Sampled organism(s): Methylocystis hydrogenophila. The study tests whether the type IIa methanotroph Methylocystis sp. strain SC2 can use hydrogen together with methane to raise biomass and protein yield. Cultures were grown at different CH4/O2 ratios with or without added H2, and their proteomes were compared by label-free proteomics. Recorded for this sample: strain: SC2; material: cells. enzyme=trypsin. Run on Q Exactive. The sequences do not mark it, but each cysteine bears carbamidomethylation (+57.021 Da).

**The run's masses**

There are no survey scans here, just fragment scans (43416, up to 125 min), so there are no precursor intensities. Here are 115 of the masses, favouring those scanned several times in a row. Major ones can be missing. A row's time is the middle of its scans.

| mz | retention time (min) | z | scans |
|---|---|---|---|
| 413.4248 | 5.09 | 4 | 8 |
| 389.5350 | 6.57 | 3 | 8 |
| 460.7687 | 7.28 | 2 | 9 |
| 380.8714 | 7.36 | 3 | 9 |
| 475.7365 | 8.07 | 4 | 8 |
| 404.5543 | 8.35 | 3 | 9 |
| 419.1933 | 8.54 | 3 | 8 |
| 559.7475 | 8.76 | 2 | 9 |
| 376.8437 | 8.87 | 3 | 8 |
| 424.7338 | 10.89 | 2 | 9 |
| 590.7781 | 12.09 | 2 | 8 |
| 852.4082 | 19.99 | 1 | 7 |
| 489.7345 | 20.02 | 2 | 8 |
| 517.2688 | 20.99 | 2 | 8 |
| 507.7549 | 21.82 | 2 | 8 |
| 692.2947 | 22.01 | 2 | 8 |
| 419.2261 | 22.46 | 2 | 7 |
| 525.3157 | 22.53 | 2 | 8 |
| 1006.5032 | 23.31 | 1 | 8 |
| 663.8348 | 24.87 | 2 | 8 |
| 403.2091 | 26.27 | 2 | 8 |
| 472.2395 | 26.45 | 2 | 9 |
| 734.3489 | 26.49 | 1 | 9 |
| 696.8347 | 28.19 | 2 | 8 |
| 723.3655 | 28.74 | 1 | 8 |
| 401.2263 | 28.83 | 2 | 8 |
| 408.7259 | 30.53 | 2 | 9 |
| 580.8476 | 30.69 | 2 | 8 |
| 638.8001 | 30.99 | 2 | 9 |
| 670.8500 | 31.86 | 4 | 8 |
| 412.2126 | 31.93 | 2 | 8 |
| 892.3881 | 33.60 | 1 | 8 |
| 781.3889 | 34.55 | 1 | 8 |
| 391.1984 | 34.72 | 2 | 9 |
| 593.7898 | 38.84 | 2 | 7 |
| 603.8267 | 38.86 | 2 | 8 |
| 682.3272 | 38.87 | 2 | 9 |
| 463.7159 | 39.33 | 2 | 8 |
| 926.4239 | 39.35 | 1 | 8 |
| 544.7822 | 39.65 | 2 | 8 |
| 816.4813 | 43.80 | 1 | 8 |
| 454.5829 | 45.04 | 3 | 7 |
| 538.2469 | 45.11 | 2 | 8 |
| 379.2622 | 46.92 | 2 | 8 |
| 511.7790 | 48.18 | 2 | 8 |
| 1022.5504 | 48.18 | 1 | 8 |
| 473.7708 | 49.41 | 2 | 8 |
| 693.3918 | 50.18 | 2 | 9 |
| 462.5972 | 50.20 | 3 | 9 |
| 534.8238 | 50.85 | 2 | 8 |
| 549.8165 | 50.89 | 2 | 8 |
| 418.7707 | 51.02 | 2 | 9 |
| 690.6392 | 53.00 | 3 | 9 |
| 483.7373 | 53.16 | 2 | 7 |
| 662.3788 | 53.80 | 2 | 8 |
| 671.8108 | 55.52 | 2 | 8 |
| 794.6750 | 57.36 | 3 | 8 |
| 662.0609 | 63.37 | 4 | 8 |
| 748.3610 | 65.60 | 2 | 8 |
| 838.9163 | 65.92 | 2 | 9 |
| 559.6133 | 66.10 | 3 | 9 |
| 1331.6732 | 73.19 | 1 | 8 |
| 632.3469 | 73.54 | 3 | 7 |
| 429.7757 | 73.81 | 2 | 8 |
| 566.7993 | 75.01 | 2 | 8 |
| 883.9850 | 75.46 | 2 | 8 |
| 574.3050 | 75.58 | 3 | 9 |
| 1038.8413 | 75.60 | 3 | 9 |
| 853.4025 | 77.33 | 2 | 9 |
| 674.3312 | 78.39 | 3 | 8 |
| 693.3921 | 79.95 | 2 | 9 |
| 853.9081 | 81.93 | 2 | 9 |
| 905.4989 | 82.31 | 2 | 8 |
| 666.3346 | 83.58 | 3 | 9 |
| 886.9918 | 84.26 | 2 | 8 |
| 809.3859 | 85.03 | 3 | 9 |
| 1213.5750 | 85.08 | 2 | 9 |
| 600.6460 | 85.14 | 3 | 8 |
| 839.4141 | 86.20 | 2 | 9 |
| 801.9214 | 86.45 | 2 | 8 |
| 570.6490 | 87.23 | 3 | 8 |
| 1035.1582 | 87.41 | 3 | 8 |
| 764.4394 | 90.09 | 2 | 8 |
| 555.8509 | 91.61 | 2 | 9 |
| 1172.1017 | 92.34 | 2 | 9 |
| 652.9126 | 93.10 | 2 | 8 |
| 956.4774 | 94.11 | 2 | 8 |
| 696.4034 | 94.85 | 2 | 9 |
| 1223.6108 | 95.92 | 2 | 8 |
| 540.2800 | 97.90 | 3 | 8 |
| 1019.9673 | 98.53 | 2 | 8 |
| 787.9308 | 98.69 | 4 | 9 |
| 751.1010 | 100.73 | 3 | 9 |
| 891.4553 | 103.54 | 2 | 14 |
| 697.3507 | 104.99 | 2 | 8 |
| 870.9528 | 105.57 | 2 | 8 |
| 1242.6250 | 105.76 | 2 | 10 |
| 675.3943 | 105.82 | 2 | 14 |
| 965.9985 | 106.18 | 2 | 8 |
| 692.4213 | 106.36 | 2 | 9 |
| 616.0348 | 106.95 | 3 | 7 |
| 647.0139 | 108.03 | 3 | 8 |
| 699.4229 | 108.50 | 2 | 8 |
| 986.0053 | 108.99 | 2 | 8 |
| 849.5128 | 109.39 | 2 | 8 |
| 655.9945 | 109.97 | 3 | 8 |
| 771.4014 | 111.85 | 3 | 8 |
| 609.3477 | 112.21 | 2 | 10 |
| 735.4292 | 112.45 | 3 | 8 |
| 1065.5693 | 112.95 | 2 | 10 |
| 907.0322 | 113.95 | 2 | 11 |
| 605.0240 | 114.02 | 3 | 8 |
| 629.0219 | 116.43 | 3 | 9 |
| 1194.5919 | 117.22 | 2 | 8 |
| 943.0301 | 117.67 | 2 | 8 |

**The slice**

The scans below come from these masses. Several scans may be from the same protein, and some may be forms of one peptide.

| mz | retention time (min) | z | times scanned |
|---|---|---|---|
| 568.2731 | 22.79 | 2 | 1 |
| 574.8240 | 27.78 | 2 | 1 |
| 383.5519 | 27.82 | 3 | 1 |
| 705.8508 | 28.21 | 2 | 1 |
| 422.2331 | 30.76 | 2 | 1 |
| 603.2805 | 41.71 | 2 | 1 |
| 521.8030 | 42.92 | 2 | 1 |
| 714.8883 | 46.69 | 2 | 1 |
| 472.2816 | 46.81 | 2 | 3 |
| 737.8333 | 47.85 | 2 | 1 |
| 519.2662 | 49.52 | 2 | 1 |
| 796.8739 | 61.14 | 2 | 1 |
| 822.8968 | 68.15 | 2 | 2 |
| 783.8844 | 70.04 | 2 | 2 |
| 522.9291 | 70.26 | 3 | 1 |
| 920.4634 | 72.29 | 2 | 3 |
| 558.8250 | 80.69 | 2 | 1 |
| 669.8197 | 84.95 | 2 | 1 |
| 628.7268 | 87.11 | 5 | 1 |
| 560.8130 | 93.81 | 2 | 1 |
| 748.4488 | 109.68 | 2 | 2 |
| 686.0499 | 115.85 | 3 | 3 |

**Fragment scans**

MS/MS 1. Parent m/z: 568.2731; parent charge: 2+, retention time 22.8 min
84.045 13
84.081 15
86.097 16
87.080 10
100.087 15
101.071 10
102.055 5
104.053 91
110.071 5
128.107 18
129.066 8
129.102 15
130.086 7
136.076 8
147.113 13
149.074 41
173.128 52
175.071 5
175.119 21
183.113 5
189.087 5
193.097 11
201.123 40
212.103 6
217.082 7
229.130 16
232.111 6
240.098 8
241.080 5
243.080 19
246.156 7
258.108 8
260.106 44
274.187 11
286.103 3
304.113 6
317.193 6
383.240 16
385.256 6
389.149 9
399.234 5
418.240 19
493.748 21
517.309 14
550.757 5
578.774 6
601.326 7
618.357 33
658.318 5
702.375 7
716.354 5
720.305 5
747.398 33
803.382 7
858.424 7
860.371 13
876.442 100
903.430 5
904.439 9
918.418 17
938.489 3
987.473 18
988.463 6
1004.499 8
Candidate peptides: {"MQEETVTAAR": 0.99}
Peak annotations: immonium E-H2O at 84.045 | immonium Q at 101.071 | immonium E at 102.055 | immonium M at 104.053 | int. TV-CO at 173.128 | y1+ at 175.119 | int. TV-H2O at 183.113 | int. TV at 201.123 | y2-NH3+ at 229.130 | a2+ at 232.111 | int. QE-H2O at 240.098 | b2-NH3+ at 243.080 | y2+ at 246.156 | int. QE at 258.108 | b2+ at 260.106 | y3+ at 317.193 | b3+ at 389.149 | y4+ at 418.240 | y9-H2O++ at 493.748 | y5+ at 517.309 | y6-NH3+ at 601.326 | y6+ at 618.357 | y7+ at 747.398 | y8-H2O+ at 858.424 | y8+ at 876.442 | y9-NH3+ at 987.473 | y9+ at 1004.499

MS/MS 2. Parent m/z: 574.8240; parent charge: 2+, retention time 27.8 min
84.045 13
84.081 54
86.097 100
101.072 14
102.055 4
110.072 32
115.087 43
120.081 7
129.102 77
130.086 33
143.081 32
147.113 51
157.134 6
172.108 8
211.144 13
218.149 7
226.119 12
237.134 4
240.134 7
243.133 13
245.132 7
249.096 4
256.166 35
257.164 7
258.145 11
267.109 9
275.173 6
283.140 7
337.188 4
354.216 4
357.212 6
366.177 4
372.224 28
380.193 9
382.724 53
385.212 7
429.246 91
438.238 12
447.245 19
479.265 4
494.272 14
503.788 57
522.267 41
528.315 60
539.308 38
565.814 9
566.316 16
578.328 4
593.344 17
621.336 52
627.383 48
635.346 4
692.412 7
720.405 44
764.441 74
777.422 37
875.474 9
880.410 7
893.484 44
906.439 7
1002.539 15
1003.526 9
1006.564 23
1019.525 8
Candidate peptides: {"AALEHVVGPQK": 0.99}
Peak annotations: immonium E-H2O at 84.045 | immonium K-NH3 at 84.081 | immonium L/I at 86.097 | immonium Q at 101.072 | immonium E at 102.055 | immonium H at 110.072 | a2+ at 115.087 | y1-H2O+ at 129.102 | y1-NH3+ at 130.086 | b2+ at 143.081 | y1+ at 147.113 | int. PQ at 226.119 | int. HV at 237.134 | int. LE at 243.133 | int. EH-H2O at 249.096 | b3+ at 256.166 | y2-NH3+ at 258.145 | int. EH at 267.109 | y2+ at 275.173 | int. GPQ at 283.140 | y3-H2O+ at 354.216 | a4+ at 357.212 | int. EHV at 366.177 | y3+ at 372.224 | int. LEH at 380.193 | y7++ at 382.724 | b4+ at 385.212 | y4+ at 429.246 | y8-H2O++ at 438.238 | y8++ at 447.245 | int. LEHV at 479.265 | a5+ at 494.272 | y9++ at 503.788 | b5+ at 522.267 | y5+ at 528.315 | y10++ at 539.308 | prec-H2O++ at 565.814 | prec-NH3++ at 566.316 | a6+ at 593.344 | b6+ at 621.336 | y6+ at 627.383 | a7+ at 692.412 | b7+ at 720.405 | y7+ at 764.441 | b8+ at 777.422 | y8-H2O+ at 875.474 | y8+ at 893.484 | b10+ at 1002.539 | y9+ at 1006.564

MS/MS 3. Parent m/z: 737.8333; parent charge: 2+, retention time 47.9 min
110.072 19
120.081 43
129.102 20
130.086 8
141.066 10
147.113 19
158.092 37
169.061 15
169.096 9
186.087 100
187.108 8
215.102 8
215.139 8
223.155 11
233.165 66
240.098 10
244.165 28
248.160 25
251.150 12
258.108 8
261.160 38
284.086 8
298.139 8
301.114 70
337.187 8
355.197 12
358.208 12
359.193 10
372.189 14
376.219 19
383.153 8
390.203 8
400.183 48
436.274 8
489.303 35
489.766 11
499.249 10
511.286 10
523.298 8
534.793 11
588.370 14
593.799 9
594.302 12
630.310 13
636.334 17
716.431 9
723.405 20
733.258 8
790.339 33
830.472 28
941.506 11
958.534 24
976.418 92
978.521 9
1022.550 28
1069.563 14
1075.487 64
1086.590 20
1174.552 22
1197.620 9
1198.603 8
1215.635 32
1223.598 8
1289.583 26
Candidate peptides: {"NADVVWCQEEPK": 0.99}
Peak annotations: y1-H2O+ at 129.102 | y1-NH3+ at 130.086 | y1+ at 147.113 | a2+ at 158.092 | b2-NH3+ at 169.061 | b2+ at 186.087 | int. DV-CO at 187.108 | int. DV at 215.102 | int. QE-H2O at 240.098 | y2+ at 244.165 | int. QE at 258.108 | b3-NH3+ at 284.086 | b3+ at 301.114 | y3-H2O+ at 355.197 | a4+ at 372.189 | b4-NH3+ at 383.153 | b4+ at 400.183 | b5+ at 499.249 | y5+ at 630.310 | y6+ at 790.339 | y7+ at 976.418 | y8+ at 1075.487 | y9+ at 1174.552 | y10+ at 1289.583
Probably co-isolated: FLEQQNQVLQTK (2+, m/z 738.40): y2+ at 248.160 | b2+ at 261.160 | y3+ at 376.219 | b3+ at 390.203 | y4+ at 489.303 | y5+ at 588.370 | y6+ at 716.431 | y7+ at 830.472 | y8+ at 958.534 | y9+ at 1086.590 | y10+ at 1215.635

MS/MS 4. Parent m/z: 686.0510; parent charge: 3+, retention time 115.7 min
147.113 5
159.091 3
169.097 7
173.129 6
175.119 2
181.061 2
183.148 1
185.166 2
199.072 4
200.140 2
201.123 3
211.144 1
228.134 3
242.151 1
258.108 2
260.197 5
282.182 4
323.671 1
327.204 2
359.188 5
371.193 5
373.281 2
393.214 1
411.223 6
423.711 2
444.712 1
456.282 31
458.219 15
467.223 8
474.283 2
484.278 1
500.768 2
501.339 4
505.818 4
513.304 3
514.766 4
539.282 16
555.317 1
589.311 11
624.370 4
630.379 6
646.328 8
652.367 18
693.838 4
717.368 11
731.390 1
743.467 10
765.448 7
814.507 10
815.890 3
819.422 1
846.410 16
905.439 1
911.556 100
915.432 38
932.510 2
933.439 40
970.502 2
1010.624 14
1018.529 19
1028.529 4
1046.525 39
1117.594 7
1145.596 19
Candidate peptides: {"RFGLDGAESIVPALEQIIK": 0.99}
Peak annotations: y1+ at 147.113 | int. PA at 169.097 | int. SI-CO at 173.129 | int. SI at 201.123 | int. QI at 242.151 | int. EQ at 258.108 | y2+ at 260.197 | int. PAL at 282.182 | b6++ at 323.671 | b7++ at 359.188 | int. LEQ at 371.193 | y3+ at 373.281 | int. PALE at 411.223 | b8++ at 423.711 | y8++ at 456.282 | b9-H2O++ at 458.219 | b9++ at 467.223 | b4+ at 474.283 | int. LEQI at 484.278 | y4+ at 501.339 | y9++ at 505.818 | b10-H2O++ at 514.766 | int. PALEQ at 539.282 | b5+ at 589.311 | y5+ at 630.379 | b6+ at 646.328 | int. PALEQI at 652.367 | b7+ at 717.368 | y6+ at 743.467 | y7+ at 814.507 | b8+ at 846.410 | y8+ at 911.556 | b9-H2O+ at 915.432 | b9+ at 933.439 | y9+ at 1010.624 | a10+ at 1018.529 | b10+ at 1046.525 | a11+ at 1117.594 | b11+ at 1145.596

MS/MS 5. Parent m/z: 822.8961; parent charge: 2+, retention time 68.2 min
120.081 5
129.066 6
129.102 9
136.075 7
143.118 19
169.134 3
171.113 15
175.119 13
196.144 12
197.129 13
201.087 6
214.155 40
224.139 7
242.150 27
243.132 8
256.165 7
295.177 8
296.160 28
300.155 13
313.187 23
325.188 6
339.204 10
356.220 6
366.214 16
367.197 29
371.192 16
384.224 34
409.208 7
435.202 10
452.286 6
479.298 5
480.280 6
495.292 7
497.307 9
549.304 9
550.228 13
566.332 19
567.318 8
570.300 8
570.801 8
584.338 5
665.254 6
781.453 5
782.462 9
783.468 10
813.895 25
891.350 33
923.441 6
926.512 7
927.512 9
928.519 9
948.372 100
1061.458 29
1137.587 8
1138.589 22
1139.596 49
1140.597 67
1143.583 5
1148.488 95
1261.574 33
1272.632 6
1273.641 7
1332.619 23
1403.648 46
Candidate peptides: {"QIAAISIGPEDDMER": 0.99}
Peak annotations: int. IG-CO at 143.118 | int. IG at 171.113 | y1+ at 175.119 | a2+ at 214.155 | b2-H2O+ at 224.139 | b2+ at 242.150 | int. IAA at 256.165 | b3-H2O+ at 295.177 | b3-NH3+ at 296.160 | b3+ at 313.187 | b4-H2O+ at 366.214 | b4-NH3+ at 367.197 | b4+ at 384.224 | y3+ at 435.202 | b5-H2O+ at 479.298 | b5-NH3+ at 480.280 | b5+ at 497.307 | y4+ at 550.228 | b6-H2O+ at 566.332 | b6-NH3+ at 567.318 | b6+ at 584.338 | y5+ at 665.254 | prec-H2O++ at 813.895 | y7+ at 891.350 | y8+ at 948.372 | y9+ at 1061.458 | y10+ at 1148.488 | y11+ at 1261.574 | y12+ at 1332.619 | y13+ at 1403.648

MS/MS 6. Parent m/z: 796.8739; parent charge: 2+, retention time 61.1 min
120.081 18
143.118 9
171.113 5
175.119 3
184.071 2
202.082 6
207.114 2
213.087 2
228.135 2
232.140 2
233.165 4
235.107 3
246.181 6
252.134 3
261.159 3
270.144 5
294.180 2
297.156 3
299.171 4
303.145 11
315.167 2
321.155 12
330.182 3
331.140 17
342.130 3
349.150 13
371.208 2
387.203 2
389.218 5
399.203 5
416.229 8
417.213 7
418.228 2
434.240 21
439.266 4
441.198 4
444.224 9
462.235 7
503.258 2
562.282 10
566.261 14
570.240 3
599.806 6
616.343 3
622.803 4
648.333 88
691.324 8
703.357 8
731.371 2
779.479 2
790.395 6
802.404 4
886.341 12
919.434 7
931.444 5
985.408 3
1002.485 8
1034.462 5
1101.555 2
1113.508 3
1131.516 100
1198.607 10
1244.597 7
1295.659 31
Candidate peptides: {"GGSFLPDEVEGSGDVK": 0.99}
Peak annotations: immonium F at 120.081 | b3-H2O+ at 184.071 | b3+ at 202.082 | int. SF-CO at 207.114 | int. PD at 213.087 | int. FL-CO at 233.165 | int. SF at 235.107 | y2+ at 246.181 | int. FL at 261.159 | a4+ at 321.155 | b4-H2O+ at 331.140 | int. PDE at 342.130 | b4+ at 349.150 | y4+ at 418.228 | a5+ at 434.240 | int. PDEV at 441.198 | b5-H2O+ at 444.224 | b5+ at 462.235 | y6+ at 562.282 | y11++ at 566.261 | int. PDEVE at 570.240 | y12++ at 622.803 | y7+ at 691.324 | y8+ at 790.395 | y9+ at 919.434 | y10+ at 1034.462 | y11-H2O+ at 1113.508 | y11+ at 1131.516 | y12+ at 1244.597
Probably co-isolated: GIQPPVAEADIAAEGR (2+, m/z 797.41): b2+ at 171.113 | y1+ at 175.119 | y2+ at 232.140 | b3+ at 299.171 | y5+ at 503.258 | y6+ at 616.343 | y7+ at 731.371 | y8+ at 802.404 | y9+ at 931.444 | y10+ at 1002.485 | y11+ at 1101.555 | y12+ at 1198.607 | y13+ at 1295.659

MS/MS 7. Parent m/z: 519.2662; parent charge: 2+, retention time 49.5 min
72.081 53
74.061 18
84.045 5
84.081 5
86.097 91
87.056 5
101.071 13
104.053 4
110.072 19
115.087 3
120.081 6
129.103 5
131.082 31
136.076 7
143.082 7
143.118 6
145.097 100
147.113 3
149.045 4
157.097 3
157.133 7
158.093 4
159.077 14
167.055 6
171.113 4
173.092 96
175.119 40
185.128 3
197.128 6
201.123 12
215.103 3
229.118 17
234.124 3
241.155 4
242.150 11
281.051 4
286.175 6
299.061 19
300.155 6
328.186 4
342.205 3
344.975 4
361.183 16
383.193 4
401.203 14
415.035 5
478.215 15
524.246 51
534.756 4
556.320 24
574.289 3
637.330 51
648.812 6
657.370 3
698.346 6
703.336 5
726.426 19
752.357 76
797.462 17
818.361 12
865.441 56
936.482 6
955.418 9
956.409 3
Candidate peptides: {"TALDIYADR": 0.99}
Peak annotations: a1+ at 74.061 | immonium L/I at 86.097 | immonium Y at 136.076 | a2+ at 145.097 | int. AL-CO at 157.133 | y1-NH3+ at 158.093 | b2+ at 173.092 | y1+ at 175.119 | int. AL at 185.128 | int. LD-CO at 201.123 | int. LD at 229.118 | b3+ at 286.175 | int. ALD at 300.155 | y3+ at 361.183 | b4-H2O+ at 383.193 | b4+ at 401.203 | y4+ at 524.246 | y5+ at 637.330 | y6+ at 752.357 | y7+ at 865.441 | y8+ at 936.482

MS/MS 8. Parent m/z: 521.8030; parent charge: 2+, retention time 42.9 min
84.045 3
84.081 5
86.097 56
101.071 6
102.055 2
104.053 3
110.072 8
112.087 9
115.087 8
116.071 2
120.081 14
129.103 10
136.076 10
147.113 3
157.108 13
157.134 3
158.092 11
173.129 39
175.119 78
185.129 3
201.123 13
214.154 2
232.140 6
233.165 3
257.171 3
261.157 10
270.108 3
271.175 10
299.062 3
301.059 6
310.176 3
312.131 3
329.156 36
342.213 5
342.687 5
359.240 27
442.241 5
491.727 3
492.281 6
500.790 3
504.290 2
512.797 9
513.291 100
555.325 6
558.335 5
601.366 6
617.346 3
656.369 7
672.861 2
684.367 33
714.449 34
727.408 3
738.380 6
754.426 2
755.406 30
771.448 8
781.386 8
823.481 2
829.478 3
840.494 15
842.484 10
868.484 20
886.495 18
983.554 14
Candidate peptides: {"RGDIIEAIR": 0.99}
Peak annotations: immonium E-H2O at 84.045 | immonium L/I at 86.097 | immonium E at 102.055 | immonium R-NH3 at 112.087 | y1-H2O+ at 157.108 | int. AI-CO at 157.134 | y1-NH3+ at 158.092 | y1+ at 175.119 | int. AI at 185.129 | y2-NH3+ at 271.175 | b3-NH3+ at 312.131 | b3+ at 329.156 | y3-NH3+ at 342.213 | b6++ at 342.687 | y3+ at 359.240 | b4+ at 442.241 | prec-H2O++ at 512.797 | prec-NH3++ at 513.291 | b5+ at 555.325 | y5+ at 601.366 | a6+ at 656.369 | b6+ at 684.367 | y6+ at 714.449 | a7+ at 727.408 | b7-NH3+ at 738.380 | b7+ at 755.406 | y7+ at 829.478 | a8+ at 840.494 | b8+ at 868.484 | y8+ at 886.495

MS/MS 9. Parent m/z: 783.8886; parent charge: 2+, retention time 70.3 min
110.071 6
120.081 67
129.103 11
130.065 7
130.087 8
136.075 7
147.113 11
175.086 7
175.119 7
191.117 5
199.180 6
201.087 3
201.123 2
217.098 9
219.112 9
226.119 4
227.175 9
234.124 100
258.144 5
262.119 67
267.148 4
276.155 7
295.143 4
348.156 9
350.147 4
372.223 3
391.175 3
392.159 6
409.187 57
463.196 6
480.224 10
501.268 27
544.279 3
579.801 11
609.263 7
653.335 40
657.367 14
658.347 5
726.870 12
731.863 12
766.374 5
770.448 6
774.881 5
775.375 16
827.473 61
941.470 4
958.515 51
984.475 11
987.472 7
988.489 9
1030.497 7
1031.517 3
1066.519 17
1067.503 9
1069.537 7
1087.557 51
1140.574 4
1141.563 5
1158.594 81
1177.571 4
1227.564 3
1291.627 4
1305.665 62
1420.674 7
Candidate peptides: {"NFFAEMGVR[Methyl]PQEK": 0.35, "anything else": 0.65}
Peak annotations: immonium F at 120.081 | y1-H2O+ at 129.103 | y1-NH3+ at 130.087 | y1+ at 147.113 | int. FA-CO at 191.117 | int. AE at 201.087 | int. FA at 219.112 | int. PQ at 226.119 | a2+ at 234.124 | y2-H2O+ at 258.144 | b2+ at 262.119 | int. FF-CO at 267.148 | y2+ at 276.155 | int. FF at 295.143 | int. FAE at 348.156 | b3-H2O+ at 391.175 | b3-NH3+ at 392.159 | b3+ at 409.187 | b4-NH3+ at 463.196 | b4+ at 480.224 | y4+ at 501.268 | y9++ at 544.279 | y10++ at 579.801 | b5+ at 609.263 | y11++ at 653.335 | y12++ at 726.870 | y6+ at 770.448 | prec-H2O++ at 774.881 | prec-NH3++ at 775.375 | y7+ at 827.473 | y8+ at 958.515 | b9+ at 1066.519 | y9-H2O+ at 1069.537 | y9+ at 1087.557 | y10-H2O+ at 1140.574 | y10-NH3+ at 1141.563 | y10+ at 1158.594 | b11+ at 1291.627 | y11+ at 1305.665 | b12+ at 1420.674

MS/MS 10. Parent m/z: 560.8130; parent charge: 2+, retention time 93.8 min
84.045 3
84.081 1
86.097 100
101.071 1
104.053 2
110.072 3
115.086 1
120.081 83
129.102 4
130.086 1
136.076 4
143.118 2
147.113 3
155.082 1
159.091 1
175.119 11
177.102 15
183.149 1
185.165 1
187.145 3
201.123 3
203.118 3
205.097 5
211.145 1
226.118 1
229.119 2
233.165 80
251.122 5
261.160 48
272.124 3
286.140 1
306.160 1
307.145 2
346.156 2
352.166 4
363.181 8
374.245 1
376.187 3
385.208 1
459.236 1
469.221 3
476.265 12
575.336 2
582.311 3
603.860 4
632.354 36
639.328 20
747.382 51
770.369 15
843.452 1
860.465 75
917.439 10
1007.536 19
Candidate peptides: {"IFLDGVLGMR": 0.99}
Peak annotations: immonium L/I at 86.097 | immonium M at 104.053 | immonium F at 120.081 | y1+ at 175.119 | int. LD-CO at 201.123 | int. LD at 229.119 | a2+ at 233.165 | b2+ at 261.160 | int. DGV at 272.124 | int. LDG at 286.140 | y2+ at 306.160 | y3-NH3+ at 346.156 | y3+ at 363.181 | b3+ at 374.245 | int. FLD at 376.187 | int. LDGV at 385.208 | y4-NH3+ at 459.236 | y4+ at 476.265 | y5+ at 575.336 | y6+ at 632.354 | y7+ at 747.382 | y8+ at 860.465 | y9+ at 1007.536
Probably co-isolated: GFFMGLYMR (2+, m/z 561.27): b2+ at 205.097 | b3+ at 352.166 | y3+ at 469.221 | y4+ at 582.311 | y5+ at 639.328 | y6+ at 770.369 | y7+ at 917.439

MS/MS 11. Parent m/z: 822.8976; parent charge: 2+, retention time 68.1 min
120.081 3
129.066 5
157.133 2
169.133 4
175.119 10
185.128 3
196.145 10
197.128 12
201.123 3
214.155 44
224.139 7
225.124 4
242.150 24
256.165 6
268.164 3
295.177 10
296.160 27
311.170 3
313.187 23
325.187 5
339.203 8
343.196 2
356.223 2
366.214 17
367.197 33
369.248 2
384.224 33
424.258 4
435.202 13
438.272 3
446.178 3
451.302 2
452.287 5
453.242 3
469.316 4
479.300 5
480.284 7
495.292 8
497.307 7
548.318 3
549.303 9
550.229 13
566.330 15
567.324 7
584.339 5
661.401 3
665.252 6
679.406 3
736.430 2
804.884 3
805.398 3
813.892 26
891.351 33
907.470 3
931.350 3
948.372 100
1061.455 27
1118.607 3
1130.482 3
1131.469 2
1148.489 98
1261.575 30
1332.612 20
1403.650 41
The same precursor as scan 5 and at about the same time. The peaks in common include scan 5's y5+, y7+, y8+, y9+, y10+, y11+, y12+ and y13+.
Candidate peptides: {"QIAAISIGPEDDMER": 0.99}
Peak annotations: int. IA-CO at 157.133 | y1+ at 175.119 | int. IA at 185.128 | int. IS at 201.123 | a2+ at 214.155 | b2-H2O+ at 224.139 | b2-NH3+ at 225.124 | b2+ at 242.150 | int. IAA at 256.165 | int. IGP at 268.164 | b3-H2O+ at 295.177 | b3-NH3+ at 296.160 | b3+ at 313.187 | int. AAIS at 343.196 | b4-H2O+ at 366.214 | b4-NH3+ at 367.197 | int. IAAI at 369.248 | b4+ at 384.224 | y3+ at 435.202 | y7++ at 446.178 | a5+ at 469.316 | b5-H2O+ at 479.300 | b5-NH3+ at 480.284 | b5+ at 497.307 | y4+ at 550.229 | b6-H2O+ at 566.330 | b6+ at 584.339 | y5+ at 665.252 | b8-H2O+ at 736.430 | prec-H2O++ at 813.892 | y7+ at 891.351 | y8-NH3+ at 931.350 | y8+ at 948.372 | y9+ at 1061.455 | y10-H2O+ at 1130.482 | y10-NH3+ at 1131.469 | y10+ at 1148.489 | y11+ at 1261.575 | y12+ at 1332.612 | y13+ at 1403.650

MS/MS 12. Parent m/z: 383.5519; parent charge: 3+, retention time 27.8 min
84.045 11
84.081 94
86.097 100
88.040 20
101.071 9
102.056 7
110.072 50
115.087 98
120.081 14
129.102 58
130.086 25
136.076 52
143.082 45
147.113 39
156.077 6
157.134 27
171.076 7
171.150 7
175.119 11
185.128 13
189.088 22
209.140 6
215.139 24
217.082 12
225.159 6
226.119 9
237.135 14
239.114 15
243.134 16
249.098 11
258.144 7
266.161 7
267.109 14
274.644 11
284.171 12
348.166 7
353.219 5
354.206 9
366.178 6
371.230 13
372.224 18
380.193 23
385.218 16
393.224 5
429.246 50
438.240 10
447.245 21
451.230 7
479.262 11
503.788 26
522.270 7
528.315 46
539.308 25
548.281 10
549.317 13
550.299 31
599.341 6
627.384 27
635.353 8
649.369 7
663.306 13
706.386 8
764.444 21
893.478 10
Same neutral mass as scan 2, in a different charge state and at about the same time. The peaks in common include that scan's y4+, y5+, y6+, y7+, y8+, y8++, y9++ and y10++.
Candidate peptides: {"AALEHVVGPQK": 0.99}
Peak annotations: immonium E-H2O at 84.045 | immonium K-NH3 at 84.081 | immonium L/I at 86.097 | immonium Q at 101.071 | immonium E at 102.056 | immonium H at 110.072 | a2+ at 115.087 | y1-H2O+ at 129.102 | y1-NH3+ at 130.086 | b2+ at 143.082 | y1+ at 147.113 | int. AL-CO at 157.134 | int. AL at 185.128 | int. HV-CO at 209.140 | int. LE-CO at 215.139 | int. PQ at 226.119 | int. HV at 237.135 | int. EH-CO at 239.114 | int. LE at 243.134 | int. EH-H2O at 249.098 | y2-NH3+ at 258.144 | int. EH at 267.109 | int. EHV-H2O at 348.166 | int. VVGP at 353.219 | int. EHV at 366.178 | y3+ at 372.224 | int. LEH at 380.193 | int. HVVG at 393.224 | y4+ at 429.246 | y8-H2O++ at 438.240 | y8++ at 447.245 | int. ALEH at 451.230 | int. LEHV at 479.262 | y9++ at 503.788 | b5+ at 522.270 | y5+ at 528.315 | y10++ at 539.308 | y6+ at 627.384 | y7+ at 764.444 | y8+ at 893.478
Probably co-isolated: KLEIDYTHK (3+, m/z 382.88): y2+ at 284.171 | b3+ at 371.230 | y3+ at 385.218 | y4+ at 548.281 | b5+ at 599.341 | y5+ at 663.306

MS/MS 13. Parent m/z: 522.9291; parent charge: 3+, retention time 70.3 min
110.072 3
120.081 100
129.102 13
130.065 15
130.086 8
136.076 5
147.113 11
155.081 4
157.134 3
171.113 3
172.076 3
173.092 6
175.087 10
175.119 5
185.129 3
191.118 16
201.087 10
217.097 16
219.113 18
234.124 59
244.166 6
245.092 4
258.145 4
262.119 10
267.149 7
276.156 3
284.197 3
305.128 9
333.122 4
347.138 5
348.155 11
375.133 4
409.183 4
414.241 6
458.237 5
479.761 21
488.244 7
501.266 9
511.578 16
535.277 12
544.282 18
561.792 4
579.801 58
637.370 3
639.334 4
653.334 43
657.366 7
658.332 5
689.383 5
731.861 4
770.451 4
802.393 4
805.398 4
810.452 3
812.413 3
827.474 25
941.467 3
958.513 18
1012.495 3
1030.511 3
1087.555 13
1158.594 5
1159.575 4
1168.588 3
Candidate peptides: {"NFFAEMGVR[Methyl]PQEK": 0.60, "anything else": 0.40}
Peak annotations: immonium F at 120.081 | y1-H2O+ at 129.102 | y1-NH3+ at 130.086 | y1+ at 147.113 | int. AE-CO at 173.092 | int. FA-CO at 191.118 | int. AE at 201.087 | int. FA at 219.113 | a2+ at 234.124 | b2-NH3+ at 245.092 | y2-H2O+ at 258.145 | b2+ at 262.119 | y2+ at 276.156 | int. FAE at 348.155 | b3+ at 409.183 | y7++ at 414.241 | y8++ at 479.761 | y4+ at 501.266 | y9-H2O++ at 535.277 | y9++ at 544.282 | y10++ at 579.801 | y11++ at 653.334 | y6+ at 770.451 | y7-NH3+ at 810.452 | y7+ at 827.474 | y8+ at 958.513 | y9+ at 1087.555 | y10+ at 1158.594

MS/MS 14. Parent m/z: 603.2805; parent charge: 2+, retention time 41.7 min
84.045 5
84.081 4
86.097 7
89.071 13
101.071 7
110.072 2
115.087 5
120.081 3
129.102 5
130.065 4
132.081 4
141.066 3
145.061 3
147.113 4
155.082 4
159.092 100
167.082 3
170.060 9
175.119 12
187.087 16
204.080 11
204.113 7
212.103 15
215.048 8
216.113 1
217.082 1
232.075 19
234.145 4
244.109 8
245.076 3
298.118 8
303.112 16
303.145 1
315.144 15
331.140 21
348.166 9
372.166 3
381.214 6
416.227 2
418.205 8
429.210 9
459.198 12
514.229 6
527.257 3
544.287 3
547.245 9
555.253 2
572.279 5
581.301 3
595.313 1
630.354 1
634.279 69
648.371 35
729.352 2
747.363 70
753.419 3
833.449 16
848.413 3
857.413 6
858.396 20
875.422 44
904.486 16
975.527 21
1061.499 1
Candidate peptides: {"SGWQLSENER": 0.99}
Peak annotations: immonium E-H2O at 84.045 | immonium L/I at 86.097 | immonium Q at 101.071 | b2+ at 145.061 | immonium W at 159.092 | y1+ at 175.119 | int. GW-CO at 216.113 | int. SE at 217.082 | int. GW at 244.109 | a3+ at 303.145 | int. WQ at 315.144 | b3+ at 331.140 | int. GWQ at 372.166 | y3+ at 418.205 | y7-H2O++ at 429.210 | b4+ at 459.198 | a5+ at 544.287 | y4+ at 547.245 | b5-NH3+ at 555.253 | b5+ at 572.279 | y5+ at 634.279 | y6-H2O+ at 729.352 | y6+ at 747.363 | y7-H2O+ at 857.413 | y7-NH3+ at 858.396 | y7+ at 875.422 | y8+ at 1061.499

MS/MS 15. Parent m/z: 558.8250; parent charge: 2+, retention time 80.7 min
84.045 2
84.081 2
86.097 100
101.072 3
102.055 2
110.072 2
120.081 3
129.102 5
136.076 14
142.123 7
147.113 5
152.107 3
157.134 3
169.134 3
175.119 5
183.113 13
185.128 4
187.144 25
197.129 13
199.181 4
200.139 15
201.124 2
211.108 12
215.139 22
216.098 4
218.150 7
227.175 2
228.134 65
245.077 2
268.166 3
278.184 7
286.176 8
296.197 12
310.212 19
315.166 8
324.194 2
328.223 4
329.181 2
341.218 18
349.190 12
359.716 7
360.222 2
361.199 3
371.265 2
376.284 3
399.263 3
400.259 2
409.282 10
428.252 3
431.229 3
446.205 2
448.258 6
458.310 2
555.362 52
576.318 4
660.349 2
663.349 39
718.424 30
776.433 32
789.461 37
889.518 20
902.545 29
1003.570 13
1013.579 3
Candidate peptides: {"LNLLSQVMAK": 0.99}
Peak annotations: immonium Q-NH3 at 84.045 | immonium K-NH3 at 84.081 | immonium L/I at 86.097 | immonium Q at 101.072 | y1-H2O+ at 129.102 | y1+ at 147.113 | int. LL-CO at 199.181 | a2+ at 200.139 | y2-NH3+ at 201.124 | b2-NH3+ at 211.108 | int. SQ at 216.098 | y2+ at 218.150 | int. LL at 227.175 | b2+ at 228.134 | int. SQV at 315.166 | b3-NH3+ at 324.194 | int. LSQ at 329.181 | b3+ at 341.218 | y3+ at 349.190 | int. NLLS at 428.252 | y4-NH3+ at 431.229 | int. SQVM at 446.205 | y4+ at 448.258 | y5+ at 576.318 | y6+ at 663.349 | y7+ at 776.433 | y8+ at 889.518

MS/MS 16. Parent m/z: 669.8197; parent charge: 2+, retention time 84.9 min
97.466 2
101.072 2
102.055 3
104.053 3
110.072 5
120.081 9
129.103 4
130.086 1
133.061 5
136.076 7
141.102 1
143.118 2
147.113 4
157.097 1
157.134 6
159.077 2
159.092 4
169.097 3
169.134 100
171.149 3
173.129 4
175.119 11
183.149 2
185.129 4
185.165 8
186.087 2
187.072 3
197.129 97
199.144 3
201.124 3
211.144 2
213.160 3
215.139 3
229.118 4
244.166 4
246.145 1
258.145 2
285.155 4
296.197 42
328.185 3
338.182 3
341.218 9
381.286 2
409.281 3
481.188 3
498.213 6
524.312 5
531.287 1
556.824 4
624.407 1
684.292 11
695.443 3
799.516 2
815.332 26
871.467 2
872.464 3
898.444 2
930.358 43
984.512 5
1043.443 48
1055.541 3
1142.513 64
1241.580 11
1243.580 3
Candidate peptides: {"PVVIDMWCYR": 0.99}
Peak annotations: immonium M at 104.053 | immonium Y at 136.076 | immonium W at 159.092 | a2+ at 169.134 | int. VV-CO at 171.149 | y1+ at 175.119 | int. VI-CO at 185.165 | b2+ at 197.129 | int. VV at 199.144 | int. ID-CO at 201.124 | int. VI at 213.160 | int. ID at 229.118 | b3+ at 296.197 | int. VID at 328.185 | y2+ at 338.182 | a4+ at 381.286 | b4+ at 409.281 | y3-NH3+ at 481.188 | y3+ at 498.213 | b5+ at 524.312 | y4+ at 684.292 | y5+ at 815.332 | y6+ at 930.358 | y7+ at 1043.443 | y8+ at 1142.513 | y9+ at 1241.580

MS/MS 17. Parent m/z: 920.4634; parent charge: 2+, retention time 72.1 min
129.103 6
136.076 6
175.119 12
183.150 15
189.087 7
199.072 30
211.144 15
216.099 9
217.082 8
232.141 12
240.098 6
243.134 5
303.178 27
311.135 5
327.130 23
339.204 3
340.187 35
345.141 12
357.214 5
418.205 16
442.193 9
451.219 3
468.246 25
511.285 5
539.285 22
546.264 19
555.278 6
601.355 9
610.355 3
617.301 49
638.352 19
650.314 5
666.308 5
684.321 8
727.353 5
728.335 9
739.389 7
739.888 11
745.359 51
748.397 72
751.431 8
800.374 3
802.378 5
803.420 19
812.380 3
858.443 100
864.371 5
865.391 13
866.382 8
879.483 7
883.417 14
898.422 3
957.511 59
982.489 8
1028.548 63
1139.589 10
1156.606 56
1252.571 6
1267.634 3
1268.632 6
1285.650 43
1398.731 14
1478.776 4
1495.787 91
Candidate peptides: {"DTQPLEQAVLQAQDAGR": 0.99}
Peak annotations: y1+ at 175.119 | int. PL-CO at 183.150 | a2+ at 189.087 | b2-H2O+ at 199.072 | int. PL at 211.144 | b2+ at 217.082 | y2+ at 232.141 | int. LE at 243.134 | y3+ at 303.178 | b3-H2O+ at 327.130 | int. QPL at 339.204 | int. PLE at 340.187 | b3+ at 345.141 | y4+ at 418.205 | b4+ at 442.193 | int. QPLE at 468.246 | int. PLEQA at 539.285 | y5+ at 546.264 | b5+ at 555.278 | y6+ at 617.301 | int. PLEQAV at 638.352 | b6-H2O+ at 666.308 | b6+ at 684.321 | y7-H2O+ at 727.353 | y7-NH3+ at 728.335 | y14-H2O++ at 739.389 | y14-NH3++ at 739.888 | y7+ at 745.359 | y14++ at 748.397 | y15-H2O++ at 803.420 | b7+ at 812.380 | y8+ at 858.443 | b8-NH3+ at 866.382 | b8+ at 883.417 | y9+ at 957.511 | b9+ at 982.489 | y10+ at 1028.548 | y11-NH3+ at 1139.589 | y11+ at 1156.606 | y12-H2O+ at 1267.634 | y12-NH3+ at 1268.632 | y12+ at 1285.650 | y13+ at 1398.731 | y14+ at 1495.787

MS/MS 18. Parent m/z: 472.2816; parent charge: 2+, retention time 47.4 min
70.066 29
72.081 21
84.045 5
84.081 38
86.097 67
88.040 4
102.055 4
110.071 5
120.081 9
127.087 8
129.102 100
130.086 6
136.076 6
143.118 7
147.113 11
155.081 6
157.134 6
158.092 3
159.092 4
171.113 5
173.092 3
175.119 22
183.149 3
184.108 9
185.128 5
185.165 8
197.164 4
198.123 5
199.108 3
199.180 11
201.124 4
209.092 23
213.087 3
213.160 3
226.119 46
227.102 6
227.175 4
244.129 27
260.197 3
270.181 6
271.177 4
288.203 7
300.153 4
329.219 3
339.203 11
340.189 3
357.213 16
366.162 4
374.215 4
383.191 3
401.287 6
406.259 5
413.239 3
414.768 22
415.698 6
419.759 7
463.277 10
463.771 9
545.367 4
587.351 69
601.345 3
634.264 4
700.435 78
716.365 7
Candidate peptides: {"DKLDALIR": 0.85, "anything else": 0.15}
Peak annotations: immonium K-NH3 at 84.081 | immonium L/I at 86.097 | a1+ at 88.040 | int. AL-CO at 157.134 | y1-NH3+ at 158.092 | y1+ at 175.119 | int. AL at 185.128 | int. LI-CO at 199.180 | b2-H2O+ at 226.119 | b2-NH3+ at 227.102 | int. LI at 227.175 | b2+ at 244.129 | y2-NH3+ at 271.177 | y2+ at 288.203 | int. LDA at 300.153 | a3+ at 329.219 | b3-H2O+ at 339.203 | b3-NH3+ at 340.189 | b3+ at 357.213 | y3+ at 401.287 | y7-NH3++ at 406.259 | int. LDAL at 413.239 | y7++ at 414.768 | prec-H2O++ at 463.277 | prec-NH3++ at 463.771 | y5+ at 587.351 | y6+ at 700.435

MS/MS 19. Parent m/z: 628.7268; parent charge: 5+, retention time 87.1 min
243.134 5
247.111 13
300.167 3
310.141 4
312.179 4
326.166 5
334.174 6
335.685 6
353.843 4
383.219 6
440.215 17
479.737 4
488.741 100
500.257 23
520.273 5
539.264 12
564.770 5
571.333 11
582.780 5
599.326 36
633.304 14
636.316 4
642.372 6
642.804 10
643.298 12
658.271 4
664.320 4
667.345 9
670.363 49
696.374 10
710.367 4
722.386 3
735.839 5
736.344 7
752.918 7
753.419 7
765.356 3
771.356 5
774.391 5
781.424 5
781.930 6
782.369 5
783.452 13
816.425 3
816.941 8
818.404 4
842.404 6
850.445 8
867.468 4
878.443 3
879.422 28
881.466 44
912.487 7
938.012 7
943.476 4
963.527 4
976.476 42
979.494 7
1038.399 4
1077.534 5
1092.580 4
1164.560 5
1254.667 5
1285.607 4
Candidate peptides: {"RGQTGVALETLQHIGAEITSTPPDFHAHR": 0.99}
Peak annotations: int. LE at 243.134 | b6++ at 300.167 | int. PPD at 310.141 | y2+ at 312.179 | y8+++ at 326.166 | y5++ at 334.174 | b7++ at 335.685 | y3+ at 383.219 | y7++ at 440.215 | y8-H2O++ at 479.737 | y8++ at 488.741 | b5+ at 500.257 | y4+ at 520.273 | y9++ at 539.264 | a6+ at 571.333 | y10++ at 582.780 | b6+ at 599.326 | y11++ at 633.304 | a7+ at 642.372 | y5+ at 667.345 | b7+ at 670.363 | b13++ at 696.374 | b14++ at 752.918 | b14++ isotope at 753.419 | b15++ at 781.424 | b15++ isotope at 781.930 | y6+ at 782.369 | b8+ at 783.452 | b16++ at 816.941 | y15++ at 818.404 | y7+ at 879.422 | b17++ at 881.466 | b9+ at 912.487 | b18++ at 938.012 | y17++ at 943.476 | y8+ at 976.476 | y9+ at 1077.534 | y10+ at 1164.560 | b12+ at 1254.667

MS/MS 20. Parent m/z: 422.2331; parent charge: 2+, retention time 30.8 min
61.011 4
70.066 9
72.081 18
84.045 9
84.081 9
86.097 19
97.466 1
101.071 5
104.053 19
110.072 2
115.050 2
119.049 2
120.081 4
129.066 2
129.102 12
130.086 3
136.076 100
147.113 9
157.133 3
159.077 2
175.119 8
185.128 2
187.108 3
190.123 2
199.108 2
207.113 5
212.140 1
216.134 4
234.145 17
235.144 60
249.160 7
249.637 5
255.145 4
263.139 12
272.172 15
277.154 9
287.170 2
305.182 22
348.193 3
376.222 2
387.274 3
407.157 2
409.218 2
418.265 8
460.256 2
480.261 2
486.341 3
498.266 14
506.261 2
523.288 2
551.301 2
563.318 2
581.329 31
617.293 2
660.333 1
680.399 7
Candidate peptides: {"YVYIASK": 0.99}
Peak annotations: immonium V at 72.081 | immonium K-NH3 at 84.081 | immonium L/I at 86.097 | y1-H2O+ at 129.102 | y1-NH3+ at 130.086 | immonium Y at 136.076 | y1+ at 147.113 | int. IA-CO at 157.133 | int. AS at 159.077 | int. IA at 185.128 | y2-H2O+ at 216.134 | y2+ at 234.145 | a2+ at 235.144 | int. YI-CO at 249.160 | b2+ at 263.139 | int. YI at 277.154 | y3-H2O+ at 287.170 | y3+ at 305.182 | int. YIA at 348.193 | int. VYI at 376.222 | y4+ at 418.265 | y5-H2O+ at 563.318 | y5+ at 581.329 | y6+ at 680.399

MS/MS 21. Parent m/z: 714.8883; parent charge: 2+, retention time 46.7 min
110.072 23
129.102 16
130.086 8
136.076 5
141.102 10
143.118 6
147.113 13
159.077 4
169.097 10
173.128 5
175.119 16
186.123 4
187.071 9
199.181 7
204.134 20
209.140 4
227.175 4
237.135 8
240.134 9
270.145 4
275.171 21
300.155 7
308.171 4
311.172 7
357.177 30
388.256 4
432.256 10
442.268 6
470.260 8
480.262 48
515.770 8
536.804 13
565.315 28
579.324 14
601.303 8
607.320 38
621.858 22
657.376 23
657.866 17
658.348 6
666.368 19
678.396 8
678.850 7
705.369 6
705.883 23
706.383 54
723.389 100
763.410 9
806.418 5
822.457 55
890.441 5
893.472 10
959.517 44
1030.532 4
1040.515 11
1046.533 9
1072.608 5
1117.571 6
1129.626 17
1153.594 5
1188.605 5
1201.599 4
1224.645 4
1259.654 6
Candidate peptides: unknown

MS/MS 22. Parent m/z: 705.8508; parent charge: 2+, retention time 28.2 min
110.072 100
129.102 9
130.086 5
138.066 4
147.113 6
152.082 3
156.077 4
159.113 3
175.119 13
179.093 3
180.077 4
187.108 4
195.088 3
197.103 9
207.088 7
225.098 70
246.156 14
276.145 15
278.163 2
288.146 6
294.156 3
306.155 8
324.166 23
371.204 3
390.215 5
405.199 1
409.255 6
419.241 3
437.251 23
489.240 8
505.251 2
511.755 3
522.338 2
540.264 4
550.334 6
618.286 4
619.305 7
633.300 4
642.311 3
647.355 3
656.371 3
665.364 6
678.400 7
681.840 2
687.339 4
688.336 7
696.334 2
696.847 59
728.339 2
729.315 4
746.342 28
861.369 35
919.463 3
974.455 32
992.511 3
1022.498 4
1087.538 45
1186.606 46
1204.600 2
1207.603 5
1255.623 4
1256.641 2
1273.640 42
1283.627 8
Candidate peptides: {"HSVLIDQENEAR": 0.99}
Peak annotations: immonium H at 110.072 | int. SV-CO at 159.113 | y1+ at 175.119 | int. SV at 187.108 | a2+ at 197.103 | b2-H2O+ at 207.088 | b2+ at 225.098 | y2+ at 246.156 | b3-H2O+ at 306.155 | b3+ at 324.166 | a4+ at 409.255 | b4-H2O+ at 419.241 | b4+ at 437.251 | y4+ at 489.240 | a5+ at 522.338 | b5+ at 550.334 | y5+ at 618.286 | b6-H2O+ at 647.355 | b6+ at 665.364 | prec-H2O++ at 696.847 | y6-H2O+ at 728.339 | y6-NH3+ at 729.315 | y6+ at 746.342 | y7+ at 861.369 | y8+ at 974.455 | y9+ at 1087.538 | y10+ at 1186.606 | y11-H2O+ at 1255.623 | y11+ at 1273.640

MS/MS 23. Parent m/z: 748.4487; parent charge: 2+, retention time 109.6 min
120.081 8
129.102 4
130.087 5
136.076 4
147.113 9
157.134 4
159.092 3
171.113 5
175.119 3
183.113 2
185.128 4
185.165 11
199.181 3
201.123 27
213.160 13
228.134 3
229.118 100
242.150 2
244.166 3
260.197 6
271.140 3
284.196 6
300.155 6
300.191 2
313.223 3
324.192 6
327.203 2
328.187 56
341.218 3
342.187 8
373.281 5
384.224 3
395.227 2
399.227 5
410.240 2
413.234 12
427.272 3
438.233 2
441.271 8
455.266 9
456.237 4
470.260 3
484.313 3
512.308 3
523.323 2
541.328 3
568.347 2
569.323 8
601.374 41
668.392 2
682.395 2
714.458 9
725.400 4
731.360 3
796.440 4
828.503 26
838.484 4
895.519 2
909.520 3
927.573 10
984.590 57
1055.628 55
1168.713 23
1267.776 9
Candidate peptides: {"VEVLAGVNLPMLIK": 0.99}
Peak annotations: y1-H2O+ at 129.102 | y1-NH3+ at 130.087 | y1+ at 147.113 | int. LA-CO at 157.134 | int. LA at 185.128 | int. VL-CO at 185.165 | a2+ at 201.123 | int. VL at 213.160 | int. NL at 228.134 | b2+ at 229.118 | int. LAG at 242.150 | y2+ at 260.197 | int. GVN at 271.140 | int. VLA at 284.196 | a3+ at 300.191 | int. VNL at 327.203 | b3+ at 328.187 | int. VLAG at 341.218 | int. LPM at 342.187 | y3+ at 373.281 | int. GVNL at 384.224 | b4+ at 441.271 | int. LPML at 455.266 | a5+ at 484.313 | b5+ at 512.308 | y5+ at 601.374 | b7+ at 668.392 | y6+ at 714.458 | y7+ at 828.503 | b9+ at 895.519 | y8+ at 927.573 | y9+ at 984.590 | y10+ at 1055.628 | y11+ at 1168.713 | y12+ at 1267.776

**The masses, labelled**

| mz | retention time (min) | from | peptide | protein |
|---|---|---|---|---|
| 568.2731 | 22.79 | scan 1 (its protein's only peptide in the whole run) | MQEETVTAAR | LptF/LptG family permease (A0ABX6ELA0) (rests on one peptide) |
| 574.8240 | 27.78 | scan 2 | AALEHVVGPQK | PTS sugar transporter subunit IIA (A0A3G8M6B0) |
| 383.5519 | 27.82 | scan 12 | AALEHVVGPQK | PTS sugar transporter subunit IIA (A0A3G8M6B0) |
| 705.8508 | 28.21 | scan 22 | HSVLIDQENEAR | 2-oxoglutarate dehydrogenase E1 component (A0ABX6EH51) |
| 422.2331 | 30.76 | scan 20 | YVYIASK | PTS sugar transporter subunit IIA (A0A3G8M6B0) |
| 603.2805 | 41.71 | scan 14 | SGWQLSENER | 2-oxoglutarate dehydrogenase E1 component (A0ABX6EH51) |
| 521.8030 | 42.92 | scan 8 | RGDIIEAIR | PTS sugar transporter subunit IIA (A0A3G8M6B0) |
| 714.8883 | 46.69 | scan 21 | not assigned | - |
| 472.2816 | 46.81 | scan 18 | DKLDALIR | - |
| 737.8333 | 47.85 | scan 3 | NADVVWCQEEPK | a variant or close relative of 2-oxoglutarate dehydrogenase E1 component (A0ABX6EH51) |
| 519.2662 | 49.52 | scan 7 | TALDIYADR | 2-oxoglutarate dehydrogenase E1 component (A0ABX6EH51) |
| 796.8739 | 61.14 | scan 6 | GGSFLPDEVEGSGDVK | 2-oxoglutarate dehydrogenase E1 component (A0ABX6EH51) |
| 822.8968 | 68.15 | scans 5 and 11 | QIAAISIGPEDDMER | PTS sugar transporter subunit IIA (A0A3G8M6B0) |
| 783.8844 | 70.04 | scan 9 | NFFAEMGVR[Methyl]PQEK (only a guess) | 2-oxoglutarate dehydrogenase E1 component (A0ABX6EH51), if the peptide is right |
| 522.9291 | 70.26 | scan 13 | NFFAEMGVR[Methyl]PQEK (uncertain) | 2-oxoglutarate dehydrogenase E1 component (A0ABX6EH51), if the peptide is right |
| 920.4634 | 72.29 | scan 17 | DTQPLEQAVLQAQDAGR | PTS sugar transporter subunit IIA (A0A3G8M6B0) |
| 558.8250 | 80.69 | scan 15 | LNLLSQVMAK | 2-oxoglutarate dehydrogenase E1 component (A0ABX6EH51) |
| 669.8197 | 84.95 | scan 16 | PVVIDMWCYR | 2-oxoglutarate dehydrogenase E1 component (A0ABX6EH51) |
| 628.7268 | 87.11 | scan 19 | RGQTGVALETLQHIGAEITSTPPDFHAHR | 2-oxoglutarate dehydrogenase E1 component (A0ABX6EH51) |
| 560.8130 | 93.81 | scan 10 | IFLDGVLGMR | 2-oxoglutarate dehydrogenase E1 component (A0ABX6EH51) |
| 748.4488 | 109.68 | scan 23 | VEVLAGVNLPMLIK | PTS sugar transporter subunit IIA (A0A3G8M6B0) |
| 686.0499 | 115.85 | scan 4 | RFGLDGAESIVPALEQIIK | 2-oxoglutarate dehydrogenase E1 component (A0ABX6EH51) |

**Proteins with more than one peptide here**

- Scans 2, 5, 8, 11, 12, 17, 20 and 23: 6 peptides of PTS sugar transporter subunit IIA (EHO51_12715, A0A3G8M6B0, Methylocystis rosea). These scans cover residues 18-43, 45-53, 85-98, 104-120 and 122-128 of its 133 residues.
- Scans 3, 4, 6, 7, 10, 14, 15, 16, 19 and 22: 10 peptides of 2-oxoglutarate dehydrogenase E1 component (F7D13_08680, A0ABX6EH51, Methylocystis rosea) or of its close relatives. Scans 9 and 13 may belong here too.